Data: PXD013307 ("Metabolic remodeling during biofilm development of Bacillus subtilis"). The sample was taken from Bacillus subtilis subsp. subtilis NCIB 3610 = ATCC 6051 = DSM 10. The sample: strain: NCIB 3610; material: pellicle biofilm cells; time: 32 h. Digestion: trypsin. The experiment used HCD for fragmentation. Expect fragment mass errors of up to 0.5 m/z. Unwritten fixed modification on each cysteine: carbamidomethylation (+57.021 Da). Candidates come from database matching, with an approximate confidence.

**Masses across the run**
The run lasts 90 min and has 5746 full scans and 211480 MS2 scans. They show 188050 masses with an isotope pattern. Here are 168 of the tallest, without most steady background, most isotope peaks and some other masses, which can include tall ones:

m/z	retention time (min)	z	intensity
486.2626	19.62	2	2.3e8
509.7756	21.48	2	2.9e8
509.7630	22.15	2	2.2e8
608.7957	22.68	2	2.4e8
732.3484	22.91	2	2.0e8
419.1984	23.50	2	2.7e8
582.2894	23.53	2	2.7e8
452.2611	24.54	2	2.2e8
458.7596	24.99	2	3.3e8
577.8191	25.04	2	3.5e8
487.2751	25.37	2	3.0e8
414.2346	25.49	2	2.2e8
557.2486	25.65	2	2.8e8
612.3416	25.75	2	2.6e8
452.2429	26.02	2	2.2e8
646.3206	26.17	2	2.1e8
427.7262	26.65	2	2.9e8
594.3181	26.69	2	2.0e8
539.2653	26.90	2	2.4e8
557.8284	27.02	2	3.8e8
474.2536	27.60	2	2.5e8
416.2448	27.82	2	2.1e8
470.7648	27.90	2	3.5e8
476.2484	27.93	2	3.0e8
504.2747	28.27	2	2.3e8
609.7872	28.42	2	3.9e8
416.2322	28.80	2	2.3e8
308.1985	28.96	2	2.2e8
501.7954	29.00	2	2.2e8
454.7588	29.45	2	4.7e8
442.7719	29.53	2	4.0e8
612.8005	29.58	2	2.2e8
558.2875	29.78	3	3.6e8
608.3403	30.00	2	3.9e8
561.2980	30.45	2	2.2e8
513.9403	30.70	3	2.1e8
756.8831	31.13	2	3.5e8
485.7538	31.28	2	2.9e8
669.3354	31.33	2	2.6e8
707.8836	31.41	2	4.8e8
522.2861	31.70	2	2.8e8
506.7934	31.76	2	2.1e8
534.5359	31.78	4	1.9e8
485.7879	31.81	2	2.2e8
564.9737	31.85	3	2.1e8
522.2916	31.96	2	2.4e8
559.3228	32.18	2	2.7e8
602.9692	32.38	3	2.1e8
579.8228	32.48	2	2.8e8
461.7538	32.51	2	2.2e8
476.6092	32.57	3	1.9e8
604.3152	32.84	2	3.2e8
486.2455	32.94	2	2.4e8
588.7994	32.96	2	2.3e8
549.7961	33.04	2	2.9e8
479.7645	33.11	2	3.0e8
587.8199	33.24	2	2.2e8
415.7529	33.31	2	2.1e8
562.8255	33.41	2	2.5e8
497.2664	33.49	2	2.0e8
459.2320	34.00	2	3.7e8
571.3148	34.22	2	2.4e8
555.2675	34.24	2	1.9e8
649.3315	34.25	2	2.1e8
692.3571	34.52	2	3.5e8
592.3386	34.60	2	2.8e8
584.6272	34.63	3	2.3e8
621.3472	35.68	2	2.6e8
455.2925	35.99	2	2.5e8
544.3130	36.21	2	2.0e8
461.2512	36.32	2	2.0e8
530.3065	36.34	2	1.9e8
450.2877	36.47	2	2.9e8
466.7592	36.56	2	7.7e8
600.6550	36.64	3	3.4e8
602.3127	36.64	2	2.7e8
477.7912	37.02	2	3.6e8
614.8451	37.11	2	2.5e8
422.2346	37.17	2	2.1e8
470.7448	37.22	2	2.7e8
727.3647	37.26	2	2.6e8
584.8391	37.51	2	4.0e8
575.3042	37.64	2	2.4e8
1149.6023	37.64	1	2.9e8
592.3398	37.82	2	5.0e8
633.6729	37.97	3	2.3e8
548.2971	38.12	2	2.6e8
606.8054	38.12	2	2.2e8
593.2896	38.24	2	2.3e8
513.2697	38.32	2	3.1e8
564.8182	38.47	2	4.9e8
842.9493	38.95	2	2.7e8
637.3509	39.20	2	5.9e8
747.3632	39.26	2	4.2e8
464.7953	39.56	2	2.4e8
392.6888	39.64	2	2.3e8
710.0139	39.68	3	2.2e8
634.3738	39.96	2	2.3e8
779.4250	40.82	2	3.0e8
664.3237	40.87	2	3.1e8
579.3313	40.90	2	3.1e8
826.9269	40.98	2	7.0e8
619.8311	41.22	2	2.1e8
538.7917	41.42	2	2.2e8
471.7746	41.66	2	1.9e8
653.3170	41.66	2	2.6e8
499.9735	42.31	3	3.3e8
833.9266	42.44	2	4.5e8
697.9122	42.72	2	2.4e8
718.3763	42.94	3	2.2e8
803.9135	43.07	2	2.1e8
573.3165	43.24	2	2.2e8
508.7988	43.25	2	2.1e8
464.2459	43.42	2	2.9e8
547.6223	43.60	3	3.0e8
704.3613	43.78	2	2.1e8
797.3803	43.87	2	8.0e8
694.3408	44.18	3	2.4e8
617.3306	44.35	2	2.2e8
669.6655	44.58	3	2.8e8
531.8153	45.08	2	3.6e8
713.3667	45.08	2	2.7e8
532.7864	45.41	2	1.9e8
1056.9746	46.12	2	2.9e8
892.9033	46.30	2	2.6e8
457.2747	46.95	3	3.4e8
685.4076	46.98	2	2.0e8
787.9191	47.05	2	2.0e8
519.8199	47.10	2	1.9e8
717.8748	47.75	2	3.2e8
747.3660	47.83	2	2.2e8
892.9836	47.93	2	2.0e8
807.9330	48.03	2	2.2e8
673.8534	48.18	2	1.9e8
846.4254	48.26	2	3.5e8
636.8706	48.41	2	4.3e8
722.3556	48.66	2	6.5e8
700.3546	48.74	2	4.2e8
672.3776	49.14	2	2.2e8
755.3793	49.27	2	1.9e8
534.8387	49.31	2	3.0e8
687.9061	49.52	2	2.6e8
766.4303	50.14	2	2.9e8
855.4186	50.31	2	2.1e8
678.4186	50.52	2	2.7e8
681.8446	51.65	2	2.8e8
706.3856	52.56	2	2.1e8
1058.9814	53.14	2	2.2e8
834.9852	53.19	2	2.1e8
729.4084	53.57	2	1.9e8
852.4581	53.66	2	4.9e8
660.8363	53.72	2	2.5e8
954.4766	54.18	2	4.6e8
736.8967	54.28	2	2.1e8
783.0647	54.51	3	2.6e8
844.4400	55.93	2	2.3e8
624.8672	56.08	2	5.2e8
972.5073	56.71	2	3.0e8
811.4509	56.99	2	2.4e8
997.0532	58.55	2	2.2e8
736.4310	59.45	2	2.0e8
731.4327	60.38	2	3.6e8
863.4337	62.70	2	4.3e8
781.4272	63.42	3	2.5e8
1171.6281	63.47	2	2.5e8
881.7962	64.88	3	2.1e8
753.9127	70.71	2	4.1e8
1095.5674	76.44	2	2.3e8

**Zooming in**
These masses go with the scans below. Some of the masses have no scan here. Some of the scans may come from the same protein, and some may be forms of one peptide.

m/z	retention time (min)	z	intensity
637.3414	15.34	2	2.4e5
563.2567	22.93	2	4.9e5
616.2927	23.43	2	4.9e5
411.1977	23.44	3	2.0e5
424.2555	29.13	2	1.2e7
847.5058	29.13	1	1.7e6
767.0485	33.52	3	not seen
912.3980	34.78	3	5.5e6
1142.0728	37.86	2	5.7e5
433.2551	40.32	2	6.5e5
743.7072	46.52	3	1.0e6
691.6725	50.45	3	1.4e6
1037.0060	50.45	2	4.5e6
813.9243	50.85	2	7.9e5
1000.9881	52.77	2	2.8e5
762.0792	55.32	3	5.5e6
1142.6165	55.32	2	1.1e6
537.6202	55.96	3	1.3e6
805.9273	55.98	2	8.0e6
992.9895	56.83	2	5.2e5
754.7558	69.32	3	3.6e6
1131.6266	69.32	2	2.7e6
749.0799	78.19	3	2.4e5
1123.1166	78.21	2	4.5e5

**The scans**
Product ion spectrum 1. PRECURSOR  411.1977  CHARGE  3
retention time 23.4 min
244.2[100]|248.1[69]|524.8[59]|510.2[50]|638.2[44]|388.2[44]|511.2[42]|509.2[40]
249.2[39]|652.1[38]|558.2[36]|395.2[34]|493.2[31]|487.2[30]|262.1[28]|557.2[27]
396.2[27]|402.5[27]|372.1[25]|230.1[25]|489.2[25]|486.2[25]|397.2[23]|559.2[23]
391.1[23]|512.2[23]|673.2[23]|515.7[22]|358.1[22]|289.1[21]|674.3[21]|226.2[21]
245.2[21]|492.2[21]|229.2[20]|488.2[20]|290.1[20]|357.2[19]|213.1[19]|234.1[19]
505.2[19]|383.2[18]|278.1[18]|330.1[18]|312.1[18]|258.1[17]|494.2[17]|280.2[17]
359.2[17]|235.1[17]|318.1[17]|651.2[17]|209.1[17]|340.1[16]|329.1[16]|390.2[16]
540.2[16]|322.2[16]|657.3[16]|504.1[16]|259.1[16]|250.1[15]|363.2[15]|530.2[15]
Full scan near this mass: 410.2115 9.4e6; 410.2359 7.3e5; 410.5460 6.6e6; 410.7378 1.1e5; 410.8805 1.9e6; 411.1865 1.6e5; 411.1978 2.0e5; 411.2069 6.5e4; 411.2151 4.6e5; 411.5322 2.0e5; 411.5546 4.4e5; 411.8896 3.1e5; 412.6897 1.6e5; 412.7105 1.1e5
Best match: YAHLEQMDPK
Confidence: 90%
Labelled peaks: 244.2 [y2]

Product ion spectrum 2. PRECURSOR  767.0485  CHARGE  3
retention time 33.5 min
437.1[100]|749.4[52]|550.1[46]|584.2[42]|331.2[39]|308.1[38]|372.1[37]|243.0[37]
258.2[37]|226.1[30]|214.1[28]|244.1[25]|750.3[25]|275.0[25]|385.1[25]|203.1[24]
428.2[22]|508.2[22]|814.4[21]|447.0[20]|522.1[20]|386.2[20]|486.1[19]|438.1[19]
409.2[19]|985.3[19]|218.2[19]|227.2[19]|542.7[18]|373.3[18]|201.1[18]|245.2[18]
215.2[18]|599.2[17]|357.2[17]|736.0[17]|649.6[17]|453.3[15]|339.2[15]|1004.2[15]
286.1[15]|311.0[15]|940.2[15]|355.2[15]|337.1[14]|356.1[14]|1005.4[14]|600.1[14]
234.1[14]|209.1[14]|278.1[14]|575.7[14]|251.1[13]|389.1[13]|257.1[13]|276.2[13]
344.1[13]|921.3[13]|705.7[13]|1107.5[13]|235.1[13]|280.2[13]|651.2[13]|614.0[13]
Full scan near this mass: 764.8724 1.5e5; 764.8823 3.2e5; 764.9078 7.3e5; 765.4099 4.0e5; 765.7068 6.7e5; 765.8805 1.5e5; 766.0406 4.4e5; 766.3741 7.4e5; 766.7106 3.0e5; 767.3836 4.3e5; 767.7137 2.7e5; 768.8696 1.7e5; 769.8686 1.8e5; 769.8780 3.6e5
Best match: YAHLEQM(+15.99)DPKEEDIPVLQK
Confidence: 99%
Labelled peaks: 243.0 [b4++], 257.1 [y2-H2O], 275.0 [y2], 308.1 [b5++], 344.1 [a3], 372.1 [b3], 584.2 [y5], 614.0 [b5], 705.7 [y12++], 1004.2 [b8 or b17-H2O++]

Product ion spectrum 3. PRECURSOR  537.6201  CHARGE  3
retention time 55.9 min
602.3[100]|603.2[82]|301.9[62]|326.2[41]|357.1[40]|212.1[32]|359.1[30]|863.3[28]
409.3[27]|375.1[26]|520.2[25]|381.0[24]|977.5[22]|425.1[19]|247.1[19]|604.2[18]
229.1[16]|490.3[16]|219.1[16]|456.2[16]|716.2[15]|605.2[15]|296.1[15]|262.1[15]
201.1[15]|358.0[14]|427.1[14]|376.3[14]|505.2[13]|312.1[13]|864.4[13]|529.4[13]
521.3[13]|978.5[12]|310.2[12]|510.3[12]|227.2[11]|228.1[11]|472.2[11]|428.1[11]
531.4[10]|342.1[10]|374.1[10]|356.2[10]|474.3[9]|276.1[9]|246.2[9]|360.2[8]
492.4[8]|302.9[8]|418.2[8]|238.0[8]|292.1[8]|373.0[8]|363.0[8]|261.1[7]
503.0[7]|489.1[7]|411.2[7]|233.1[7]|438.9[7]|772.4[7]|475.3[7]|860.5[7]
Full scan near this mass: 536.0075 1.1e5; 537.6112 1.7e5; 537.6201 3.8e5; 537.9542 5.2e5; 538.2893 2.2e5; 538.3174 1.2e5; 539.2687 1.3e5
Best match: VFVQMFSGIPMQVK
Confidence: 99%
Labelled peaks: 219.1 [a2], 229.1 [y2-NH3 or b2-H2O], 246.2 [y2], 247.1 [b2], 301.9 [y5++], 356.2 [y3-H2O], 357.1 [y3-NH3], 358.0 [y3-NH3 13C], 374.1 [y3], 411.2 [b7-H2O++], 456.2 [b4-H2O], 474.3 [b4], 505.2 [y4], 602.3 [y5], 772.4 [y7]

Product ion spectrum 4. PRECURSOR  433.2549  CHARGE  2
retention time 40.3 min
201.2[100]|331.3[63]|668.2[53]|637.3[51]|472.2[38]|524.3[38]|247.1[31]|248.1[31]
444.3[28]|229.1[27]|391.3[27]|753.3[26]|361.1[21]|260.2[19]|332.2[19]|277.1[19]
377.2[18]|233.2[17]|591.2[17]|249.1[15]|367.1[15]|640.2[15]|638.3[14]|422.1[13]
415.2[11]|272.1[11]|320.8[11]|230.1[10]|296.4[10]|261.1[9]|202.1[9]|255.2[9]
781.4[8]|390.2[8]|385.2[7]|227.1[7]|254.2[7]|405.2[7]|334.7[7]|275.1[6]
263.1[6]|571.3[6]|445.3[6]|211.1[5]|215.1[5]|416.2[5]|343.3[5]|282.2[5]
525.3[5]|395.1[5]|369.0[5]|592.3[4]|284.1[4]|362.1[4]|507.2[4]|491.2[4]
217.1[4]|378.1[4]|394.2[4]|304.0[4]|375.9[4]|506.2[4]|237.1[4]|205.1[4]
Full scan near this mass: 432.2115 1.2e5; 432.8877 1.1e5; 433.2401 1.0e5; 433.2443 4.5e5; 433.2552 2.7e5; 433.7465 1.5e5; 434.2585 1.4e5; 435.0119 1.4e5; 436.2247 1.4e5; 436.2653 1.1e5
Best match: not identified

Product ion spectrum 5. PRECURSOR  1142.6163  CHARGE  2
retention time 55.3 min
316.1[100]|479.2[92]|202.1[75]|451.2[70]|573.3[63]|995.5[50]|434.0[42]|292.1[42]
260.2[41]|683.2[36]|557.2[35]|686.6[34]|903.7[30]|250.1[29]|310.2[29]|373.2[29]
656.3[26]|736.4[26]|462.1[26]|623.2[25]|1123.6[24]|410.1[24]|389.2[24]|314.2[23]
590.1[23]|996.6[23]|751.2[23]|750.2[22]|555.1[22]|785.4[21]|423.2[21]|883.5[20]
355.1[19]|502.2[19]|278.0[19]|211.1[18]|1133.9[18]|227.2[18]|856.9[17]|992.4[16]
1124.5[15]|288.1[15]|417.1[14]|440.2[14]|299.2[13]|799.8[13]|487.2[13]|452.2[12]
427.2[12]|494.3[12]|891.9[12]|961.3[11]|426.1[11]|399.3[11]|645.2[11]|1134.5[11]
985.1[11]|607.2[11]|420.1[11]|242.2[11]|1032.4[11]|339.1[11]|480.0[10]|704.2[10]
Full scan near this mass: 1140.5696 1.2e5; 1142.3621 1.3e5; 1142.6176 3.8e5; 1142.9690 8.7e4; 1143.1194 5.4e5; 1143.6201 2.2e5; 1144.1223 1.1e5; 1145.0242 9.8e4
Best match: SNNYKPEQAEGAPLVIAEILK
Confidence: 99%
Labelled peaks: 202.1 [b2], 242.2 [y2-H2O], 260.2 [y2], 288.1 [a3], 316.1 [b3], 373.2 [y3], 451.2 [a4], 462.1 [b4-NH3], 479.2 [b4], 480.0 [b4 13C], 502.2 [y4], 573.3 [y5], 590.1 [b5-NH3], 607.2 [b5], 686.6 [y6], 704.2 [b6], 785.4 [y7], 903.7 [y17++], 961.3 [b8], 985.1 [y18++], 995.5 [y9], 996.6 [y9 13C], 1032.4 [b9], 1123.6 [y11], 1124.5 [y11 13C]

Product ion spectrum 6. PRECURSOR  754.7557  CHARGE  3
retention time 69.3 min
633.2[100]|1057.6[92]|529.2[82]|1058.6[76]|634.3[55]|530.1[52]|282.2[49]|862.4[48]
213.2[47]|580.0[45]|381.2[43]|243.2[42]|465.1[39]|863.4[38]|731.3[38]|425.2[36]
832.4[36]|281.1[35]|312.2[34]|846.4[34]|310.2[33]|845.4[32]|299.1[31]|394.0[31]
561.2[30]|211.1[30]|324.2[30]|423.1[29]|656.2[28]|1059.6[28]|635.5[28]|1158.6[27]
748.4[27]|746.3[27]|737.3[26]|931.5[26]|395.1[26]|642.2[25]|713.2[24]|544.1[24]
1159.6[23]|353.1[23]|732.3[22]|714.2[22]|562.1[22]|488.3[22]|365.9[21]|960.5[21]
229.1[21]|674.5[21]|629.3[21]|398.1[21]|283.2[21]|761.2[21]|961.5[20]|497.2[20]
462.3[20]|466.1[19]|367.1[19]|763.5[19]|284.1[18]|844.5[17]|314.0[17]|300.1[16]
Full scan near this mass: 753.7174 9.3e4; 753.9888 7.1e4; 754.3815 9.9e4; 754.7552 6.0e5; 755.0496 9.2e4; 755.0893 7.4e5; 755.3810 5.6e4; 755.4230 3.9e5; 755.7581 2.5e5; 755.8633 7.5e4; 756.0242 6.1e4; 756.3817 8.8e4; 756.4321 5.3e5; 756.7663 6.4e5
Best match: QAVVYLGMIETPDVLPLLYK
Confidence: 99%
Labelled peaks: 281.1 [b3-H2O or b5++], 299.1 [b3], 310.2 [y2], 381.2 [b4-NH3], 398.1 [b4], 423.1 [y3 or y7++], 488.3 [b9++], 529.2 [y9++], 561.2 [b5], 580.0 [y10++], 633.2 [y5], 634.3 [y5 13C], 731.3 [b7], 732.3 [b7 13C], 746.3 [y6], 844.5 [b8-H2O], 845.4 [y7], 862.4 [b8], 960.5 [y8], 1057.6 [y9], 1158.6 [y10], 1159.6 [y10 13C]

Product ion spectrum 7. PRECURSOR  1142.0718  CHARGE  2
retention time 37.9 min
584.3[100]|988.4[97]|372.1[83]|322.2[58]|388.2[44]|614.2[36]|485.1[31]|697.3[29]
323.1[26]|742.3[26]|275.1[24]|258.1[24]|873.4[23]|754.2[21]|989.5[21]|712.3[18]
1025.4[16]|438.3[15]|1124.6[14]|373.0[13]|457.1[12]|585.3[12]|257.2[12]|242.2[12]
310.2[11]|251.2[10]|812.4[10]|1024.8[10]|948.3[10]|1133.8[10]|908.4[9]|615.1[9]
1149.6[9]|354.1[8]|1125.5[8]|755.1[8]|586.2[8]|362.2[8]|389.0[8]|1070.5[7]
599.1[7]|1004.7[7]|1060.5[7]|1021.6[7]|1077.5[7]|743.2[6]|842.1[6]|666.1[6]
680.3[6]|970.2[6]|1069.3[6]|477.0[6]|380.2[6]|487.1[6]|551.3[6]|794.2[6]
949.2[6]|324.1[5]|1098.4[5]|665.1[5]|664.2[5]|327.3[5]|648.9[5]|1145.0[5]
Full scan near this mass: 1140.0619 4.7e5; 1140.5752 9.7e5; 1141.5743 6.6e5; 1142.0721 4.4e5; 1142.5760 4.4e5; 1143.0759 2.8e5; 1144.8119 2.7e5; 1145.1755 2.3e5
Against scan 2, this peptide measures about 15.99 Da lighter. Shared peaks include that scan's b3, b5, y2 and y5.
Best match: YAHLEQMDPKEEDIPVLQK
Confidence: 99%
Labelled peaks: 257.2 [y2-H2O], 258.1 [y2-NH3], 275.1 [y2], 354.1 [b3-H2O], 372.1 [b3], 373.0 [b3 13C], 388.2 [y3], 457.1 [a4], 485.1 [b4], 584.3 [y5], 585.3 [y5 13C], 614.2 [b5], 615.1 [b5 13C], 680.3 [y6-NH3], 697.3 [y6], 742.3 [b6], 743.2 [b6 13C], 812.4 [y7], 873.4 [b7], 948.3 [b16++], 970.2 [b8-H2O], 988.4 [b8], 989.5 [b8 13C], 1025.4 [y17++], 1070.5 [y9]

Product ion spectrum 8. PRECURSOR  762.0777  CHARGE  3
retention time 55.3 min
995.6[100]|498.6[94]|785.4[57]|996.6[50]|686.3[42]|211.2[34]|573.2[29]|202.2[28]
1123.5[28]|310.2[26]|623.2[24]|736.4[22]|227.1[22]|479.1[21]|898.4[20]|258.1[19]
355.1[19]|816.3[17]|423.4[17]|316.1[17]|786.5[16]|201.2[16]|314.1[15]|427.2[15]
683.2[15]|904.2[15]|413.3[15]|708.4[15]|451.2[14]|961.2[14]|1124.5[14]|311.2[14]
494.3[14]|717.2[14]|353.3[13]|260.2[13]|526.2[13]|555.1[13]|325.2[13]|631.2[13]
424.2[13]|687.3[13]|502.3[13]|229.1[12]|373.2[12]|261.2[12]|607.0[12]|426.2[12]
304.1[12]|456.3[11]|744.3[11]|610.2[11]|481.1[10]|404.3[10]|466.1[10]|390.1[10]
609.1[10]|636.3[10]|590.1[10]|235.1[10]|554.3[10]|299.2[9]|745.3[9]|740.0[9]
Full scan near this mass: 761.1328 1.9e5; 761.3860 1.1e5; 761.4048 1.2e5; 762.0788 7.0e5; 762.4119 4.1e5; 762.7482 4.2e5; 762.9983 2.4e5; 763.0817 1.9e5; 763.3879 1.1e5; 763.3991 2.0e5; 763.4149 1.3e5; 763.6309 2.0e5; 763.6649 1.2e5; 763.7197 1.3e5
The same neutral mass as scan 5, at another charge and at about the same time. Shared peaks include that scan's y2, y3, y4, y5, y6, y7, y9 and y11.
Best match: SNNYKPEQAEGAPLVIAEILK
Confidence: 99%
Labelled peaks: 202.2 [b2], 260.2 [y2], 304.1 [b5++], 316.1 [b3], 373.2 [y3], 479.1 [b4], 481.1 [b8++], 498.6 [y9++], 502.3 [y4], 573.2 [y5], 607.0 [b5], 686.3 [y6], 687.3 [y6 13C], 785.4 [y7], 786.5 [y7 13C], 816.3 [b7-NH3], 898.4 [y8], 961.2 [b8], 995.6 [y9], 996.6 [y9 13C], 1123.5 [y11], 1124.5 [y11 13C]

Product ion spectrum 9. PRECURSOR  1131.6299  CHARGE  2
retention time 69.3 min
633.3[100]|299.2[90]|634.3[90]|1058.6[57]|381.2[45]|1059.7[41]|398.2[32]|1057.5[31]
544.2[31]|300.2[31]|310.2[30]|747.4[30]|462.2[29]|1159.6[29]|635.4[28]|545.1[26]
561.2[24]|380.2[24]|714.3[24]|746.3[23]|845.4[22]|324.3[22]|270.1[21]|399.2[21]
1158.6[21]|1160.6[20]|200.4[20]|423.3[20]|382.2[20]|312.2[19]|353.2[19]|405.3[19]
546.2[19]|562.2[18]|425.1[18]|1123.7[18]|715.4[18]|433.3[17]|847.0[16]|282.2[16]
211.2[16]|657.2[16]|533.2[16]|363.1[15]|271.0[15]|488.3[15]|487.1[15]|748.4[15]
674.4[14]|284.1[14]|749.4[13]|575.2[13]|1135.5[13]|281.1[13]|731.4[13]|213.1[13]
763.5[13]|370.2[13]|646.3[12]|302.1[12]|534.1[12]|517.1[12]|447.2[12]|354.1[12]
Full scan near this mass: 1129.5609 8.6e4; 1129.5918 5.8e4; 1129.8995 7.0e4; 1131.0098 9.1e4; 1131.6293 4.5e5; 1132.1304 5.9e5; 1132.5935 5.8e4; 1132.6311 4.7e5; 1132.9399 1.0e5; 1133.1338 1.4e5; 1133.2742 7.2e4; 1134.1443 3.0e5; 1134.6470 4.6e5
The same neutral mass as scan 6, at another charge and at about the same time. The peaks in common include that scan's b4, b5, b7, y2, y5, y6, y9 and y10.
Best match: QAVVYLGMIETPDVLPLLYK
Confidence: 99%
Labelled peaks: 281.1 [b3-H2O], 282.2 [b3-NH3], 299.2 [b3], 310.2 [y2], 370.2 [a4], 380.2 [b4-H2O], 381.2 [b4-NH3], 398.2 [b4], 423.3 [y3], 533.2 [a5], 544.2 [b5-NH3], 561.2 [b5], 633.3 [y5], 646.3 [a6], 657.2 [b6-NH3], 674.4 [b6], 714.3 [b7-NH3], 731.4 [b7], 746.3 [y6], 845.4 [y7 or b8-NH3], 1057.5 [y9], 1158.6 [y10]

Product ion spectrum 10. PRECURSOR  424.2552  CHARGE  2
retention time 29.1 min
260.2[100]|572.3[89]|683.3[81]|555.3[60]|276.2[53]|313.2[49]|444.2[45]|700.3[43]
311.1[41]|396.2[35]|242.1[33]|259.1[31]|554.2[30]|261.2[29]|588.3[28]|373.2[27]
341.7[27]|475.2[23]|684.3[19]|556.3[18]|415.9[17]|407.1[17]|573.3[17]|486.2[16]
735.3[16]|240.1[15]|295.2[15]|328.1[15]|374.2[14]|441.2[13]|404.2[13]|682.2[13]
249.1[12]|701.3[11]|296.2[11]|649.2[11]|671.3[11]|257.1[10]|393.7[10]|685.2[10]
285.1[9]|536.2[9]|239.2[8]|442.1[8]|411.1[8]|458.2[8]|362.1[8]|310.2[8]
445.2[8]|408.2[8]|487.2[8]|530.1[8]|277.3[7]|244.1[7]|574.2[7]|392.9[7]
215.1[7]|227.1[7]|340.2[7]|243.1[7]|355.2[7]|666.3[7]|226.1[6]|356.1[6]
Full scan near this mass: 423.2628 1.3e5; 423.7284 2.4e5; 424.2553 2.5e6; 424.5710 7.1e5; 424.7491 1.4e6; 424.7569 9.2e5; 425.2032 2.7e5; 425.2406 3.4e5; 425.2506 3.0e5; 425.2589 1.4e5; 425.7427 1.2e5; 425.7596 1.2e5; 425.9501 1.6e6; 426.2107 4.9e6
Best match: FQQAILK
Confidence: 99%
Labelled peaks: 242.1 [y2-H2O], 259.1 [b2-NH3], 260.2 [y2], 276.2 [b2], 355.2 [y3-H2O], 373.2 [y3], 404.2 [b3], 444.2 [y4], 445.2 [y4 13C], 458.2 [b4-NH3], 475.2 [b4], 572.3 [y5], 573.3 [y5 13C], 588.3 [b5], 700.3 [y6]

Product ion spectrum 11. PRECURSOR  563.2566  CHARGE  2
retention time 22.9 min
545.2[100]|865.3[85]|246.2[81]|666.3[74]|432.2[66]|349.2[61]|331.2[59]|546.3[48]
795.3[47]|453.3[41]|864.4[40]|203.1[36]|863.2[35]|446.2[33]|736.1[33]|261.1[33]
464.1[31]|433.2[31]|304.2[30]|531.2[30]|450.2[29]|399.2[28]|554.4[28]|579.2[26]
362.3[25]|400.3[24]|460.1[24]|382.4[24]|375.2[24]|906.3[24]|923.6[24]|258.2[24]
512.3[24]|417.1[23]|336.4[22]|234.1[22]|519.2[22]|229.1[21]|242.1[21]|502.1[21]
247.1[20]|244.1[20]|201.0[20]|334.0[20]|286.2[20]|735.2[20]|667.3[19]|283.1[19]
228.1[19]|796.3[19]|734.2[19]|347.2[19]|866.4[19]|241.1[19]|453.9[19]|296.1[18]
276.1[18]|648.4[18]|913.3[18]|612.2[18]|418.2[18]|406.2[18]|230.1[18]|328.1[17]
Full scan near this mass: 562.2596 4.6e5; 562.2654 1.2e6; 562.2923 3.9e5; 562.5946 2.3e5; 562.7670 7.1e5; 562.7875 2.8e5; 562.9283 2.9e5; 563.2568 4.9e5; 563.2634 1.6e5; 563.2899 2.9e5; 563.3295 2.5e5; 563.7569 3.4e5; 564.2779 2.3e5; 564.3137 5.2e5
Best match: SDQESFGEVK
Confidence: 99%
Labelled peaks: 203.1 [b2], 228.1 [y2-H2O], 246.2 [y2], 331.2 [b3], 375.2 [y3], 432.2 [y4], 460.1 [b4], 554.4 [precursor-H2O++], 579.2 [y5], 666.3 [y6], 667.3 [y6 13C], 795.3 [y7], 796.3 [y7 13C]

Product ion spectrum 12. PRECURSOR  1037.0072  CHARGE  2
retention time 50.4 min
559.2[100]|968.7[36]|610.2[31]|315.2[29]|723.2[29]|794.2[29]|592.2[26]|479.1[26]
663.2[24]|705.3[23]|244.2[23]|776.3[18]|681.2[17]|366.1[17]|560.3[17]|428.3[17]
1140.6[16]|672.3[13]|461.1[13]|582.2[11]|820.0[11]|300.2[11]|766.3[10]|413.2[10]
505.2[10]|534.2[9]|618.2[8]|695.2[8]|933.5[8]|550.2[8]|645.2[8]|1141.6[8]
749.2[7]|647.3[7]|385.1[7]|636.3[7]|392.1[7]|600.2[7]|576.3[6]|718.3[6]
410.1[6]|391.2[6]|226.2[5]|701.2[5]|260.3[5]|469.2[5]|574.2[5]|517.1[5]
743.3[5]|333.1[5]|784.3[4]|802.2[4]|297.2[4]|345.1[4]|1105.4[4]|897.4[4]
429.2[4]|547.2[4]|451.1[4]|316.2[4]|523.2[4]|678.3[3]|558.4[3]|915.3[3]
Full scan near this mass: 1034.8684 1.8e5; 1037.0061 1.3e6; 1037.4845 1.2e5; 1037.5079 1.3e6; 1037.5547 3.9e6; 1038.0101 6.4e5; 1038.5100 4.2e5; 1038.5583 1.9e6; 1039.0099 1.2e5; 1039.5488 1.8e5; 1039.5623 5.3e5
Best match: TAGDCLSDIGDPQAIPAMIK
Confidence: 99%
Labelled peaks: 260.3 [y2], 345.1 [b4], 391.2 [y3], 505.2 [b5], 559.2 [y5], 560.3 [y5 13C], 600.2 [b6-H2O], 618.2 [b6], 672.3 [y6], 705.3 [b7], 743.3 [y7], 802.2 [b8-H2O], 915.3 [b9-H2O], 933.5 [b9], 968.7 [y9], 1105.4 [b11], 1140.6 [y11], 1141.6 [y11 13C]

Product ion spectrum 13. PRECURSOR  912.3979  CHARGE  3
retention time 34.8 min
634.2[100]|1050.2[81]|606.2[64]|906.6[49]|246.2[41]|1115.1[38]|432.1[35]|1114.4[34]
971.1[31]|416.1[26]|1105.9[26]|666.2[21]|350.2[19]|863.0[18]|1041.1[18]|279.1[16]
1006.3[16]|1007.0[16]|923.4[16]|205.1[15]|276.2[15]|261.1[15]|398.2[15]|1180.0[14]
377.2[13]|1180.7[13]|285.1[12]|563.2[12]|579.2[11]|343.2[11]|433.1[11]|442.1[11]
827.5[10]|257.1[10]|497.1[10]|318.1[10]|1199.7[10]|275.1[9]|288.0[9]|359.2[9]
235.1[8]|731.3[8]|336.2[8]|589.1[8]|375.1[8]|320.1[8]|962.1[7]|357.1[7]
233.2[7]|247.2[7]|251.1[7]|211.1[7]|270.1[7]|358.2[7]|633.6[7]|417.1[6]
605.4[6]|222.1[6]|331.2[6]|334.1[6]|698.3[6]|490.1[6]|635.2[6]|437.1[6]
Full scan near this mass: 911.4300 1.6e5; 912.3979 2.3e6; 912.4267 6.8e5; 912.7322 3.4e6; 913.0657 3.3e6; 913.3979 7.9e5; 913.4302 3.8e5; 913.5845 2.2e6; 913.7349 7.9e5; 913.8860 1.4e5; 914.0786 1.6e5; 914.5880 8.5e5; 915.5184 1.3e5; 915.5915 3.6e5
Compared with scan 11, this peptide measures about 1609.67 Da heavier. Recurring here: that scan's y2, y3, y4, y5 and y6.
Best match: TAFGMESAESAEENRSDQESFGEVK
Confidence: 99%
Labelled peaks: 246.2 [y2], 320.1 [b3], 357.1 [y3-H2O], 359.2 [b4-H2O], 375.1 [y3], 377.2 [b4], 398.2 [y7++ or b8++], 432.1 [y4], 433.1 [y4 13C], 490.1 [b5-H2O], 563.2 [y10++], 579.2 [y5], 606.2 [b12++], 666.2 [y6], 698.3 [y12++], 827.5 [y14++], 863.0 [y15++], 923.4 [y8], 971.1 [y17++ or b18++], 1006.3 [y18++], 1041.1 [y19-H2O++], 1050.2 [y19++], 1114.4 [y20++], 1180.0 [y21++], 1199.7 [y22-H2O++]

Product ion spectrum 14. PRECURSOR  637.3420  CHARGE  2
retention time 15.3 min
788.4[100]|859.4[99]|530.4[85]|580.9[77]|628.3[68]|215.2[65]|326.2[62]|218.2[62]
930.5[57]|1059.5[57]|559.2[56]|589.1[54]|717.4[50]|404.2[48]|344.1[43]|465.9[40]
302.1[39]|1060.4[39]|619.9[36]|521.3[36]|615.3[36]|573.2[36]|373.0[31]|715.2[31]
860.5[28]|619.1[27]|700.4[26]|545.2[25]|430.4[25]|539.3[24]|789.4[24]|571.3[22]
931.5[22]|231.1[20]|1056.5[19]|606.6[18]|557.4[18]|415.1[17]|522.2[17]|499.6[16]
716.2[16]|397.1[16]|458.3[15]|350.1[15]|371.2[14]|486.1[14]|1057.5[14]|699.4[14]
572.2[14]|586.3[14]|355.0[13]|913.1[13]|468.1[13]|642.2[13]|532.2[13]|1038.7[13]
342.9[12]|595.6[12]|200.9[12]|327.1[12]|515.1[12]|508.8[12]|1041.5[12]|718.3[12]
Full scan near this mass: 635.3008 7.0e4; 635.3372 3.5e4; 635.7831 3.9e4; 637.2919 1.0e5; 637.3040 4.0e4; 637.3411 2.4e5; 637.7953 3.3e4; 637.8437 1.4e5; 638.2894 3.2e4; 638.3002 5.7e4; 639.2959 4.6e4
Best match: LTEAAAQGKGEAK
Confidence: 99%
Labelled peaks: 215.2 [b2], 218.2 [y2], 326.2 [b3-H2O], 344.1 [b3], 397.1 [b4-H2O], 404.2 [y4], 415.1 [b4], 430.4 [y9++], 458.3 [a5], 465.9 [y10++], 468.1 [b5-H2O], 486.1 [b5], 530.4 [y11++], 532.2 [y5], 539.3 [b6-H2O], 557.4 [b6], 571.3 [y6-H2O], 580.9 [y12++], 589.1 [y6], 628.3 [precursor-H2O++], 699.4 [y7-H2O], 700.4 [y7-NH3], 717.4 [y7], 718.3 [y7 13C], 788.4 [y8], 789.4 [y8 13C], 859.4 [y9], 860.5 [y9 13C], 930.5 [y10], 931.5 [y10 13C], 1041.5 [y11-H2O], 1056.5 [b11], 1057.5 [b11 13C], 1059.5 [y11], 1060.4 [y11 13C]

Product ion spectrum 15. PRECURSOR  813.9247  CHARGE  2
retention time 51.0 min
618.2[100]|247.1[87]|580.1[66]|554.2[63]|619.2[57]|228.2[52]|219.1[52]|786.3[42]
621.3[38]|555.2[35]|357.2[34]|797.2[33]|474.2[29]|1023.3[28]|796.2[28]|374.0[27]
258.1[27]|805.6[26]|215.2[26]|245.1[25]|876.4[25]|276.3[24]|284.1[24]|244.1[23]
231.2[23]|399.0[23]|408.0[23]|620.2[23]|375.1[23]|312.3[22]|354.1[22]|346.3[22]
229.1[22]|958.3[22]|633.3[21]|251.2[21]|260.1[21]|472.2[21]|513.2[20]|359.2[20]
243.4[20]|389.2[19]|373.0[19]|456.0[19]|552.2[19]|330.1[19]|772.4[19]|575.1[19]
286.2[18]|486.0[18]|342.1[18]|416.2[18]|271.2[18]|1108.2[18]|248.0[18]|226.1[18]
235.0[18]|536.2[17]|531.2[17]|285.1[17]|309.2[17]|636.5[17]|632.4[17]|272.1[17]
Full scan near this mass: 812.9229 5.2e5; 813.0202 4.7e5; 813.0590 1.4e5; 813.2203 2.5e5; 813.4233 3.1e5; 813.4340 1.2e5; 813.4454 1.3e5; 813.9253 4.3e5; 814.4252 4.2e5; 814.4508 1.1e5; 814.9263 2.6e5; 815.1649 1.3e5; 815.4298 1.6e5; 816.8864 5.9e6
Relative to scan 3, this peptide measures about 16.00 Da heavier. Recurring here: that scan's b2, b4, y3 and y7.
Best match: VFVQM(+15.99)FSGIPMQVK
Confidence: 70%
Also possible: VFVQMFSGIPM(+15.99)QVK 20%
Labelled peaks, assuming the first: 219.1 [a2], 228.2 [y2-H2O], 247.1 [b2], 346.3 [b3], 357.2 [y3-NH3], 374.0 [y3], 474.2 [b4], 621.3 [b5], 772.4 [y7]

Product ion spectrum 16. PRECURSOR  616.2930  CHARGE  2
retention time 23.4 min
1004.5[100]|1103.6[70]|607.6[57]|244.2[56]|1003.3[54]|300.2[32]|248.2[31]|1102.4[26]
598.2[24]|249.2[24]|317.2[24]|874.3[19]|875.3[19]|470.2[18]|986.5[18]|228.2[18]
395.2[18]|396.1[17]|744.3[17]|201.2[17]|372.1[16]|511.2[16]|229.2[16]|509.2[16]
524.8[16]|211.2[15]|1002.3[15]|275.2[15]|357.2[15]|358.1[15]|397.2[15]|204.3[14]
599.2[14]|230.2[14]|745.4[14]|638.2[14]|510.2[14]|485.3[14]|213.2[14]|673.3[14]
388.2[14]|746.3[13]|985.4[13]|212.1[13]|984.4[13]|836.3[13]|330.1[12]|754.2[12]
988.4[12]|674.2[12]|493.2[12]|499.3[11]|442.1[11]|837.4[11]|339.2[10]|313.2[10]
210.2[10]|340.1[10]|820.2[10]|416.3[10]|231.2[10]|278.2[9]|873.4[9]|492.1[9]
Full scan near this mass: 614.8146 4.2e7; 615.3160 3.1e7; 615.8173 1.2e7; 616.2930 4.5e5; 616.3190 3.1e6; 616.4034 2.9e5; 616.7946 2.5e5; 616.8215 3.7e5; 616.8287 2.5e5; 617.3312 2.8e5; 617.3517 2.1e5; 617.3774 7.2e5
Relative to scan 7, this peptide measures about 1051.56 Da lighter. Recurring here: that scan's b3, b4, b7 and b8. Moved by the same mass, divided by the ion's charge: that scan's y17++ to 499.3 (y8++ here).
Best match: YAHLEQMDPK
Confidence: 90%
Labelled peaks: 244.2 [y2], 372.1 [b3], 485.3 [b4], 499.3 [y8++], 607.6 [precursor-H2O++], 873.4 [b7], 988.4 [b8]

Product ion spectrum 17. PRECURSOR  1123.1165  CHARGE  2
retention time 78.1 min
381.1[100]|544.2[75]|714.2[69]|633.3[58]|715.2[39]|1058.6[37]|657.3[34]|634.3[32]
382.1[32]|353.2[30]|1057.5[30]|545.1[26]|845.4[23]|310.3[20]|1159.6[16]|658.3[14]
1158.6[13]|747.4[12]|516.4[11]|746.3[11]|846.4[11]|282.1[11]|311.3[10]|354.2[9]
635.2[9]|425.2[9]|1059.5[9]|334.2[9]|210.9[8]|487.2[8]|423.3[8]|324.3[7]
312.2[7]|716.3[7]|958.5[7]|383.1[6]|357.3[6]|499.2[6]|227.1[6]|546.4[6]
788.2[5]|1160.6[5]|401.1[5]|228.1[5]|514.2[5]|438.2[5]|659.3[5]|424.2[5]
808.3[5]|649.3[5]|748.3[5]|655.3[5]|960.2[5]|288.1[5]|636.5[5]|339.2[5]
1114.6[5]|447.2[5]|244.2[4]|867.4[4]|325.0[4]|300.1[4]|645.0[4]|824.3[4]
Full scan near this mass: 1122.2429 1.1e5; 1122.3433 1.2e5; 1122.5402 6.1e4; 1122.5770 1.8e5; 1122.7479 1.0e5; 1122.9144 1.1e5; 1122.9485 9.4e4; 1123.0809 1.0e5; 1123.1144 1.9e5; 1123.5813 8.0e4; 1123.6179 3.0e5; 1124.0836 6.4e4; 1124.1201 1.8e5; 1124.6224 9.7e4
Compared with scan 9, the neutral mass is about 17.03 Da lighter. Recurring here: that scan's y2, y3, y5, y6, y9 and y10. Shifted by that mass: that scan's b3 to 282.1, b4 to 381.1, b5 to 544.2, b6 to 657.3, b7 to 714.2.
Best match: (-17.03)-QAVVYLGMIETPDVLPLLYK
Confidence: 99%
Labelled peaks: 282.1 [b3], 310.3 [y2], 353.2 [a4], 381.1 [b4], 382.1 [b4 13C], 423.3 [y3], 544.2 [b5], 545.1 [b5 13C], 633.3 [y5], 634.3 [y5 13C], 657.3 [b6], 658.3 [b6 13C], 714.2 [b7], 715.2 [b7 13C], 746.3 [y6], 845.4 [b8 or y7], 958.5 [b9], 1057.5 [y9], 1158.6 [y10]

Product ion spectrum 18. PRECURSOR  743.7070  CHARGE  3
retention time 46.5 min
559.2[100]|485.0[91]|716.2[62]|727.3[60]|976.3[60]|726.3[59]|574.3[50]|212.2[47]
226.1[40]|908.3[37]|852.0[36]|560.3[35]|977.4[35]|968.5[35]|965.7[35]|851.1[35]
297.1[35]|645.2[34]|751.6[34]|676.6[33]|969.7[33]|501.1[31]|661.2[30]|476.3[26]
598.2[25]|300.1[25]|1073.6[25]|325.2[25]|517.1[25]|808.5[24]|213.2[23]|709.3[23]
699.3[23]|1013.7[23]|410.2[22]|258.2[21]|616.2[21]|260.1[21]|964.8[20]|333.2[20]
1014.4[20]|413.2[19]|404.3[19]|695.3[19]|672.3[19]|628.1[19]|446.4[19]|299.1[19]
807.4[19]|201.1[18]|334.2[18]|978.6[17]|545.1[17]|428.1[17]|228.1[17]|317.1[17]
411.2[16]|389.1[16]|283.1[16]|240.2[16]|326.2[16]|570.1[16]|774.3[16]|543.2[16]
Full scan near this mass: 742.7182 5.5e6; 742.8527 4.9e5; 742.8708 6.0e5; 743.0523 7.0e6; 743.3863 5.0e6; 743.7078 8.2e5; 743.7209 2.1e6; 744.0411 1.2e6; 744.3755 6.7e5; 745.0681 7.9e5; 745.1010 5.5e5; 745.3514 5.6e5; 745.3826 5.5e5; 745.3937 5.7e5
Compared with scan 12, the neutral mass is about 156.10 Da heavier. Recurring here: scan 12's y2, y5, y6 and y9. Shifted by that mass: that scan's b4 to 501.1 (b5 here), b5 to 661.2 (b6 here), b6 to 774.3 (b7 here).
Best match: RTAGDCLSDIGDPQAIPAMIK
Confidence: 99%
Labelled peaks: 240.2 [b2-H2O], 258.2 [b2], 260.1 [y2], 501.1 [b5], 545.1 [b10++], 559.2 [y5], 560.3 [y5 13C], 661.2 [b6], 672.3 [y6], 774.3 [b7], 968.5 [y9], 976.3 [b9], 977.4 [b9 13C]

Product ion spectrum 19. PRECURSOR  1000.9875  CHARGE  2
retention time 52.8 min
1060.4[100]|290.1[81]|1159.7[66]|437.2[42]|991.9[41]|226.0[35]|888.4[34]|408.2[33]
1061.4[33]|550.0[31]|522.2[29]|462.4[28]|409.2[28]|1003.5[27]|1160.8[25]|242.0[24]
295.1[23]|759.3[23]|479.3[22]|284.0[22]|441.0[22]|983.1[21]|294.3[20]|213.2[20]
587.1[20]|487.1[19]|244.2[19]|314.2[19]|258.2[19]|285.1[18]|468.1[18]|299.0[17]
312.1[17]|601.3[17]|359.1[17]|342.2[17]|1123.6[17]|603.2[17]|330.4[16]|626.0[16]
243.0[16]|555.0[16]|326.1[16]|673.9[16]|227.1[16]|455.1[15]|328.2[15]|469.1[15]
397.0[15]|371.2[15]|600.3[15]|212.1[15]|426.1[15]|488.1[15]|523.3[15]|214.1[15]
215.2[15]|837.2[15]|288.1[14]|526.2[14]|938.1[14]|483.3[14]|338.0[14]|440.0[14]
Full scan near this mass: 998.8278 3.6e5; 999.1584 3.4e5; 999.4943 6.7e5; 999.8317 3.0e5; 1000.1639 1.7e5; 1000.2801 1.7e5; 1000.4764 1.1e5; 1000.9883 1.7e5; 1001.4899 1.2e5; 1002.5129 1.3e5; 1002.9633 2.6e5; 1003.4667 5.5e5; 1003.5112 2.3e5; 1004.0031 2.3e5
Best match: AAM(+15.99)FLYEVGDESAIEALR
Confidence: 99%
Labelled peaks: 288.1 [y2], 290.1 [b3], 342.2 [y3-NH3], 359.1 [y3], 437.2 [b4], 522.2 [a5], 550.0 [b5], 601.3 [y5], 759.3 [y7], 888.4 [y8], 991.9 [precursor-H2O++], 1003.5 [y9], 1060.4 [y10], 1061.4 [y10 13C], 1159.7 [y11], 1160.8 [y11 13C]

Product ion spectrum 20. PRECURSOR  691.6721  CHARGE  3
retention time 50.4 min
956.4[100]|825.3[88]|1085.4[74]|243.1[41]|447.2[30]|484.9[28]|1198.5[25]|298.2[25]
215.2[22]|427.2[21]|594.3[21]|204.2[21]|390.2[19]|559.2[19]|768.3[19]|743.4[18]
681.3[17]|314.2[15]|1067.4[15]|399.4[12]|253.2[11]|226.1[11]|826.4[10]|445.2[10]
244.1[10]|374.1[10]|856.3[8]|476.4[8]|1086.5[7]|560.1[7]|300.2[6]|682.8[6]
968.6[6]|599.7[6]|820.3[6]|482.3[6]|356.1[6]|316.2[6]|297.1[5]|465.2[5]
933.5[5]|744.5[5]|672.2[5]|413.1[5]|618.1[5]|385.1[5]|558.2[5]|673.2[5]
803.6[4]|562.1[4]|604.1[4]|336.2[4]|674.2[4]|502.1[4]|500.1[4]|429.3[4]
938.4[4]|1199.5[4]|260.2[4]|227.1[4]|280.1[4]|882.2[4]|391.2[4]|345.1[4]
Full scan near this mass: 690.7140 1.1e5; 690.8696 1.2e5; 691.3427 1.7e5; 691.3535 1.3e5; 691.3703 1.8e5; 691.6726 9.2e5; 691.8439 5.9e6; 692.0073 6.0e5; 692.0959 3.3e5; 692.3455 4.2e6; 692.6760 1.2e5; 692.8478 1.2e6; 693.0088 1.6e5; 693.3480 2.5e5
Same neutral mass as scan 12, in a different charge state and at about the same time. Shared peaks include that scan's b4, b6, b9, y2, y5, y7 and y9.
Best match: TAGDCLSDIGDPQAIPAMIK
Confidence: 99%
Labelled peaks: 253.2 [b5++], 260.2 [y2], 280.1 [y5++], 345.1 [b4], 374.1 [y3-NH3], 445.2 [y4-NH3], 484.9 [y9++], 559.2 [y5], 560.1 [y5 13C], 618.1 [b6], 743.4 [y7], 744.5 [y7 13C], 820.3 [b8], 933.5 [b9], 968.6 [y9]

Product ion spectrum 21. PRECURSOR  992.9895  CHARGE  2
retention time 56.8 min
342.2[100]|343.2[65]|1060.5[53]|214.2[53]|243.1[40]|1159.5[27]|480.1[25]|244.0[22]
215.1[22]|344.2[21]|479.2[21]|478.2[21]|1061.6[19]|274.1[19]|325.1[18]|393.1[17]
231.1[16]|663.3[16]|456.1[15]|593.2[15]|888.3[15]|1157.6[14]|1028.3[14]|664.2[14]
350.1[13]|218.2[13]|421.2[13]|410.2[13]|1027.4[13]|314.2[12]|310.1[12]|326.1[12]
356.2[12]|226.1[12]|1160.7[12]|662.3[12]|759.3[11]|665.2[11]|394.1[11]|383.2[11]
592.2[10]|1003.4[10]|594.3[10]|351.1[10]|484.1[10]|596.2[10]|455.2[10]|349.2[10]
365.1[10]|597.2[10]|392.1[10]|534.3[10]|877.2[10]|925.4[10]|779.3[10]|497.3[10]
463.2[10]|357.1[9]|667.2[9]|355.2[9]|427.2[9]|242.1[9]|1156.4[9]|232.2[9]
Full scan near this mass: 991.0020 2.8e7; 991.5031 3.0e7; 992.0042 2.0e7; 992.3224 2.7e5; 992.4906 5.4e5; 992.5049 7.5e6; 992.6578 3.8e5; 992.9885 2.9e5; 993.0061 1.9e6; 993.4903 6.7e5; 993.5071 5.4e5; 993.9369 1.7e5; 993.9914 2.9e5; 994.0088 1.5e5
Compared with scan 19, this peptide measures about 16.00 Da lighter. The peaks in common include that scan's y7, y8, y9, y10 and y11. Moved by the same mass: that scan's b3 to 274.1, b4 to 421.2, b5 to 534.3.
Best match: AAMFLYEVGDESAIEALR
Confidence: 90%
Labelled peaks: 274.1 [b3], 342.2 [y3-NH3], 393.1 [a4], 421.2 [b4], 534.3 [b5], 759.3 [y7], 888.3 [y8], 925.4 [b8], 1003.4 [y9], 1060.5 [y10], 1061.6 [y10 13C], 1159.5 [y11], 1160.7 [y11 13C]

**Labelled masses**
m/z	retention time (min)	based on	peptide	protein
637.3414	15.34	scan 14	LTEAAAQGKGEAK	ypgR
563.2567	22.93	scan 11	SDQESFGEVK	ypgR
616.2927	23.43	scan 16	YAHLEQMDPK	ypgR
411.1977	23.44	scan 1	YAHLEQMDPK	ypgR
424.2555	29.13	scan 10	FQQAILK	ypgR (or a close relative)
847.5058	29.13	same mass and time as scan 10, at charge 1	FQQAILK	ypgR (or a close relative)
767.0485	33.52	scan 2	YAHLEQM(+15.99)DPKEEDIPVLQK	ypgR
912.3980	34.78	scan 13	TAFGMESAESAEENRSDQESFGEVK	ypgR
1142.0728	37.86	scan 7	YAHLEQMDPKEEDIPVLQK	ypgR
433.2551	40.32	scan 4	unlabelled	-
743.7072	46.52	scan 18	RTAGDCLSDIGDPQAIPAMIK	ypgR
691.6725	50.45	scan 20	TAGDCLSDIGDPQAIPAMIK	ypgR
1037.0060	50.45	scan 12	TAGDCLSDIGDPQAIPAMIK	ypgR
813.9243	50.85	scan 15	VFVQM(+15.99)FSGIPMQVK (site uncertain)	ypgR
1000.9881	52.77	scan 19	AAM(+15.99)FLYEVGDESAIEALR	ypgR
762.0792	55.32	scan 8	SNNYKPEQAEGAPLVIAEILK	ypgR
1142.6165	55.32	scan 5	SNNYKPEQAEGAPLVIAEILK	ypgR
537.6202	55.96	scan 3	VFVQMFSGIPMQVK	ypgR
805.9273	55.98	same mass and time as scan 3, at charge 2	VFVQMFSGIPMQVK	ypgR
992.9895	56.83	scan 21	AAMFLYEVGDESAIEALR	ypgR
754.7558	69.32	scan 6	QAVVYLGMIETPDVLPLLYK	ypgR
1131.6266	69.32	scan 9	QAVVYLGMIETPDVLPLLYK	ypgR
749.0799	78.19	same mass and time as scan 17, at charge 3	(-17.03)-QAVVYLGMIETPDVLPLLYK	ypgR
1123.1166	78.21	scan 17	(-17.03)-QAVVYLGMIETPDVLPLLYK	ypgR

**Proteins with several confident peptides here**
- Scans 1, 2, 3, 5, 6, 7, 8, 9, 10, 11, 12, 13, 14, 15, 16, 17, 18, 19, 20 and 21: 12 peptides of Uncharacterized protein YpgR (ypgR, P54169). These scans cover residues 28-48, 81-119, 135-141, 188-200, 224-242, 254-273, 284-304 and 317-334 of its 377 residues. 1 of the peptides could also come from a close relative.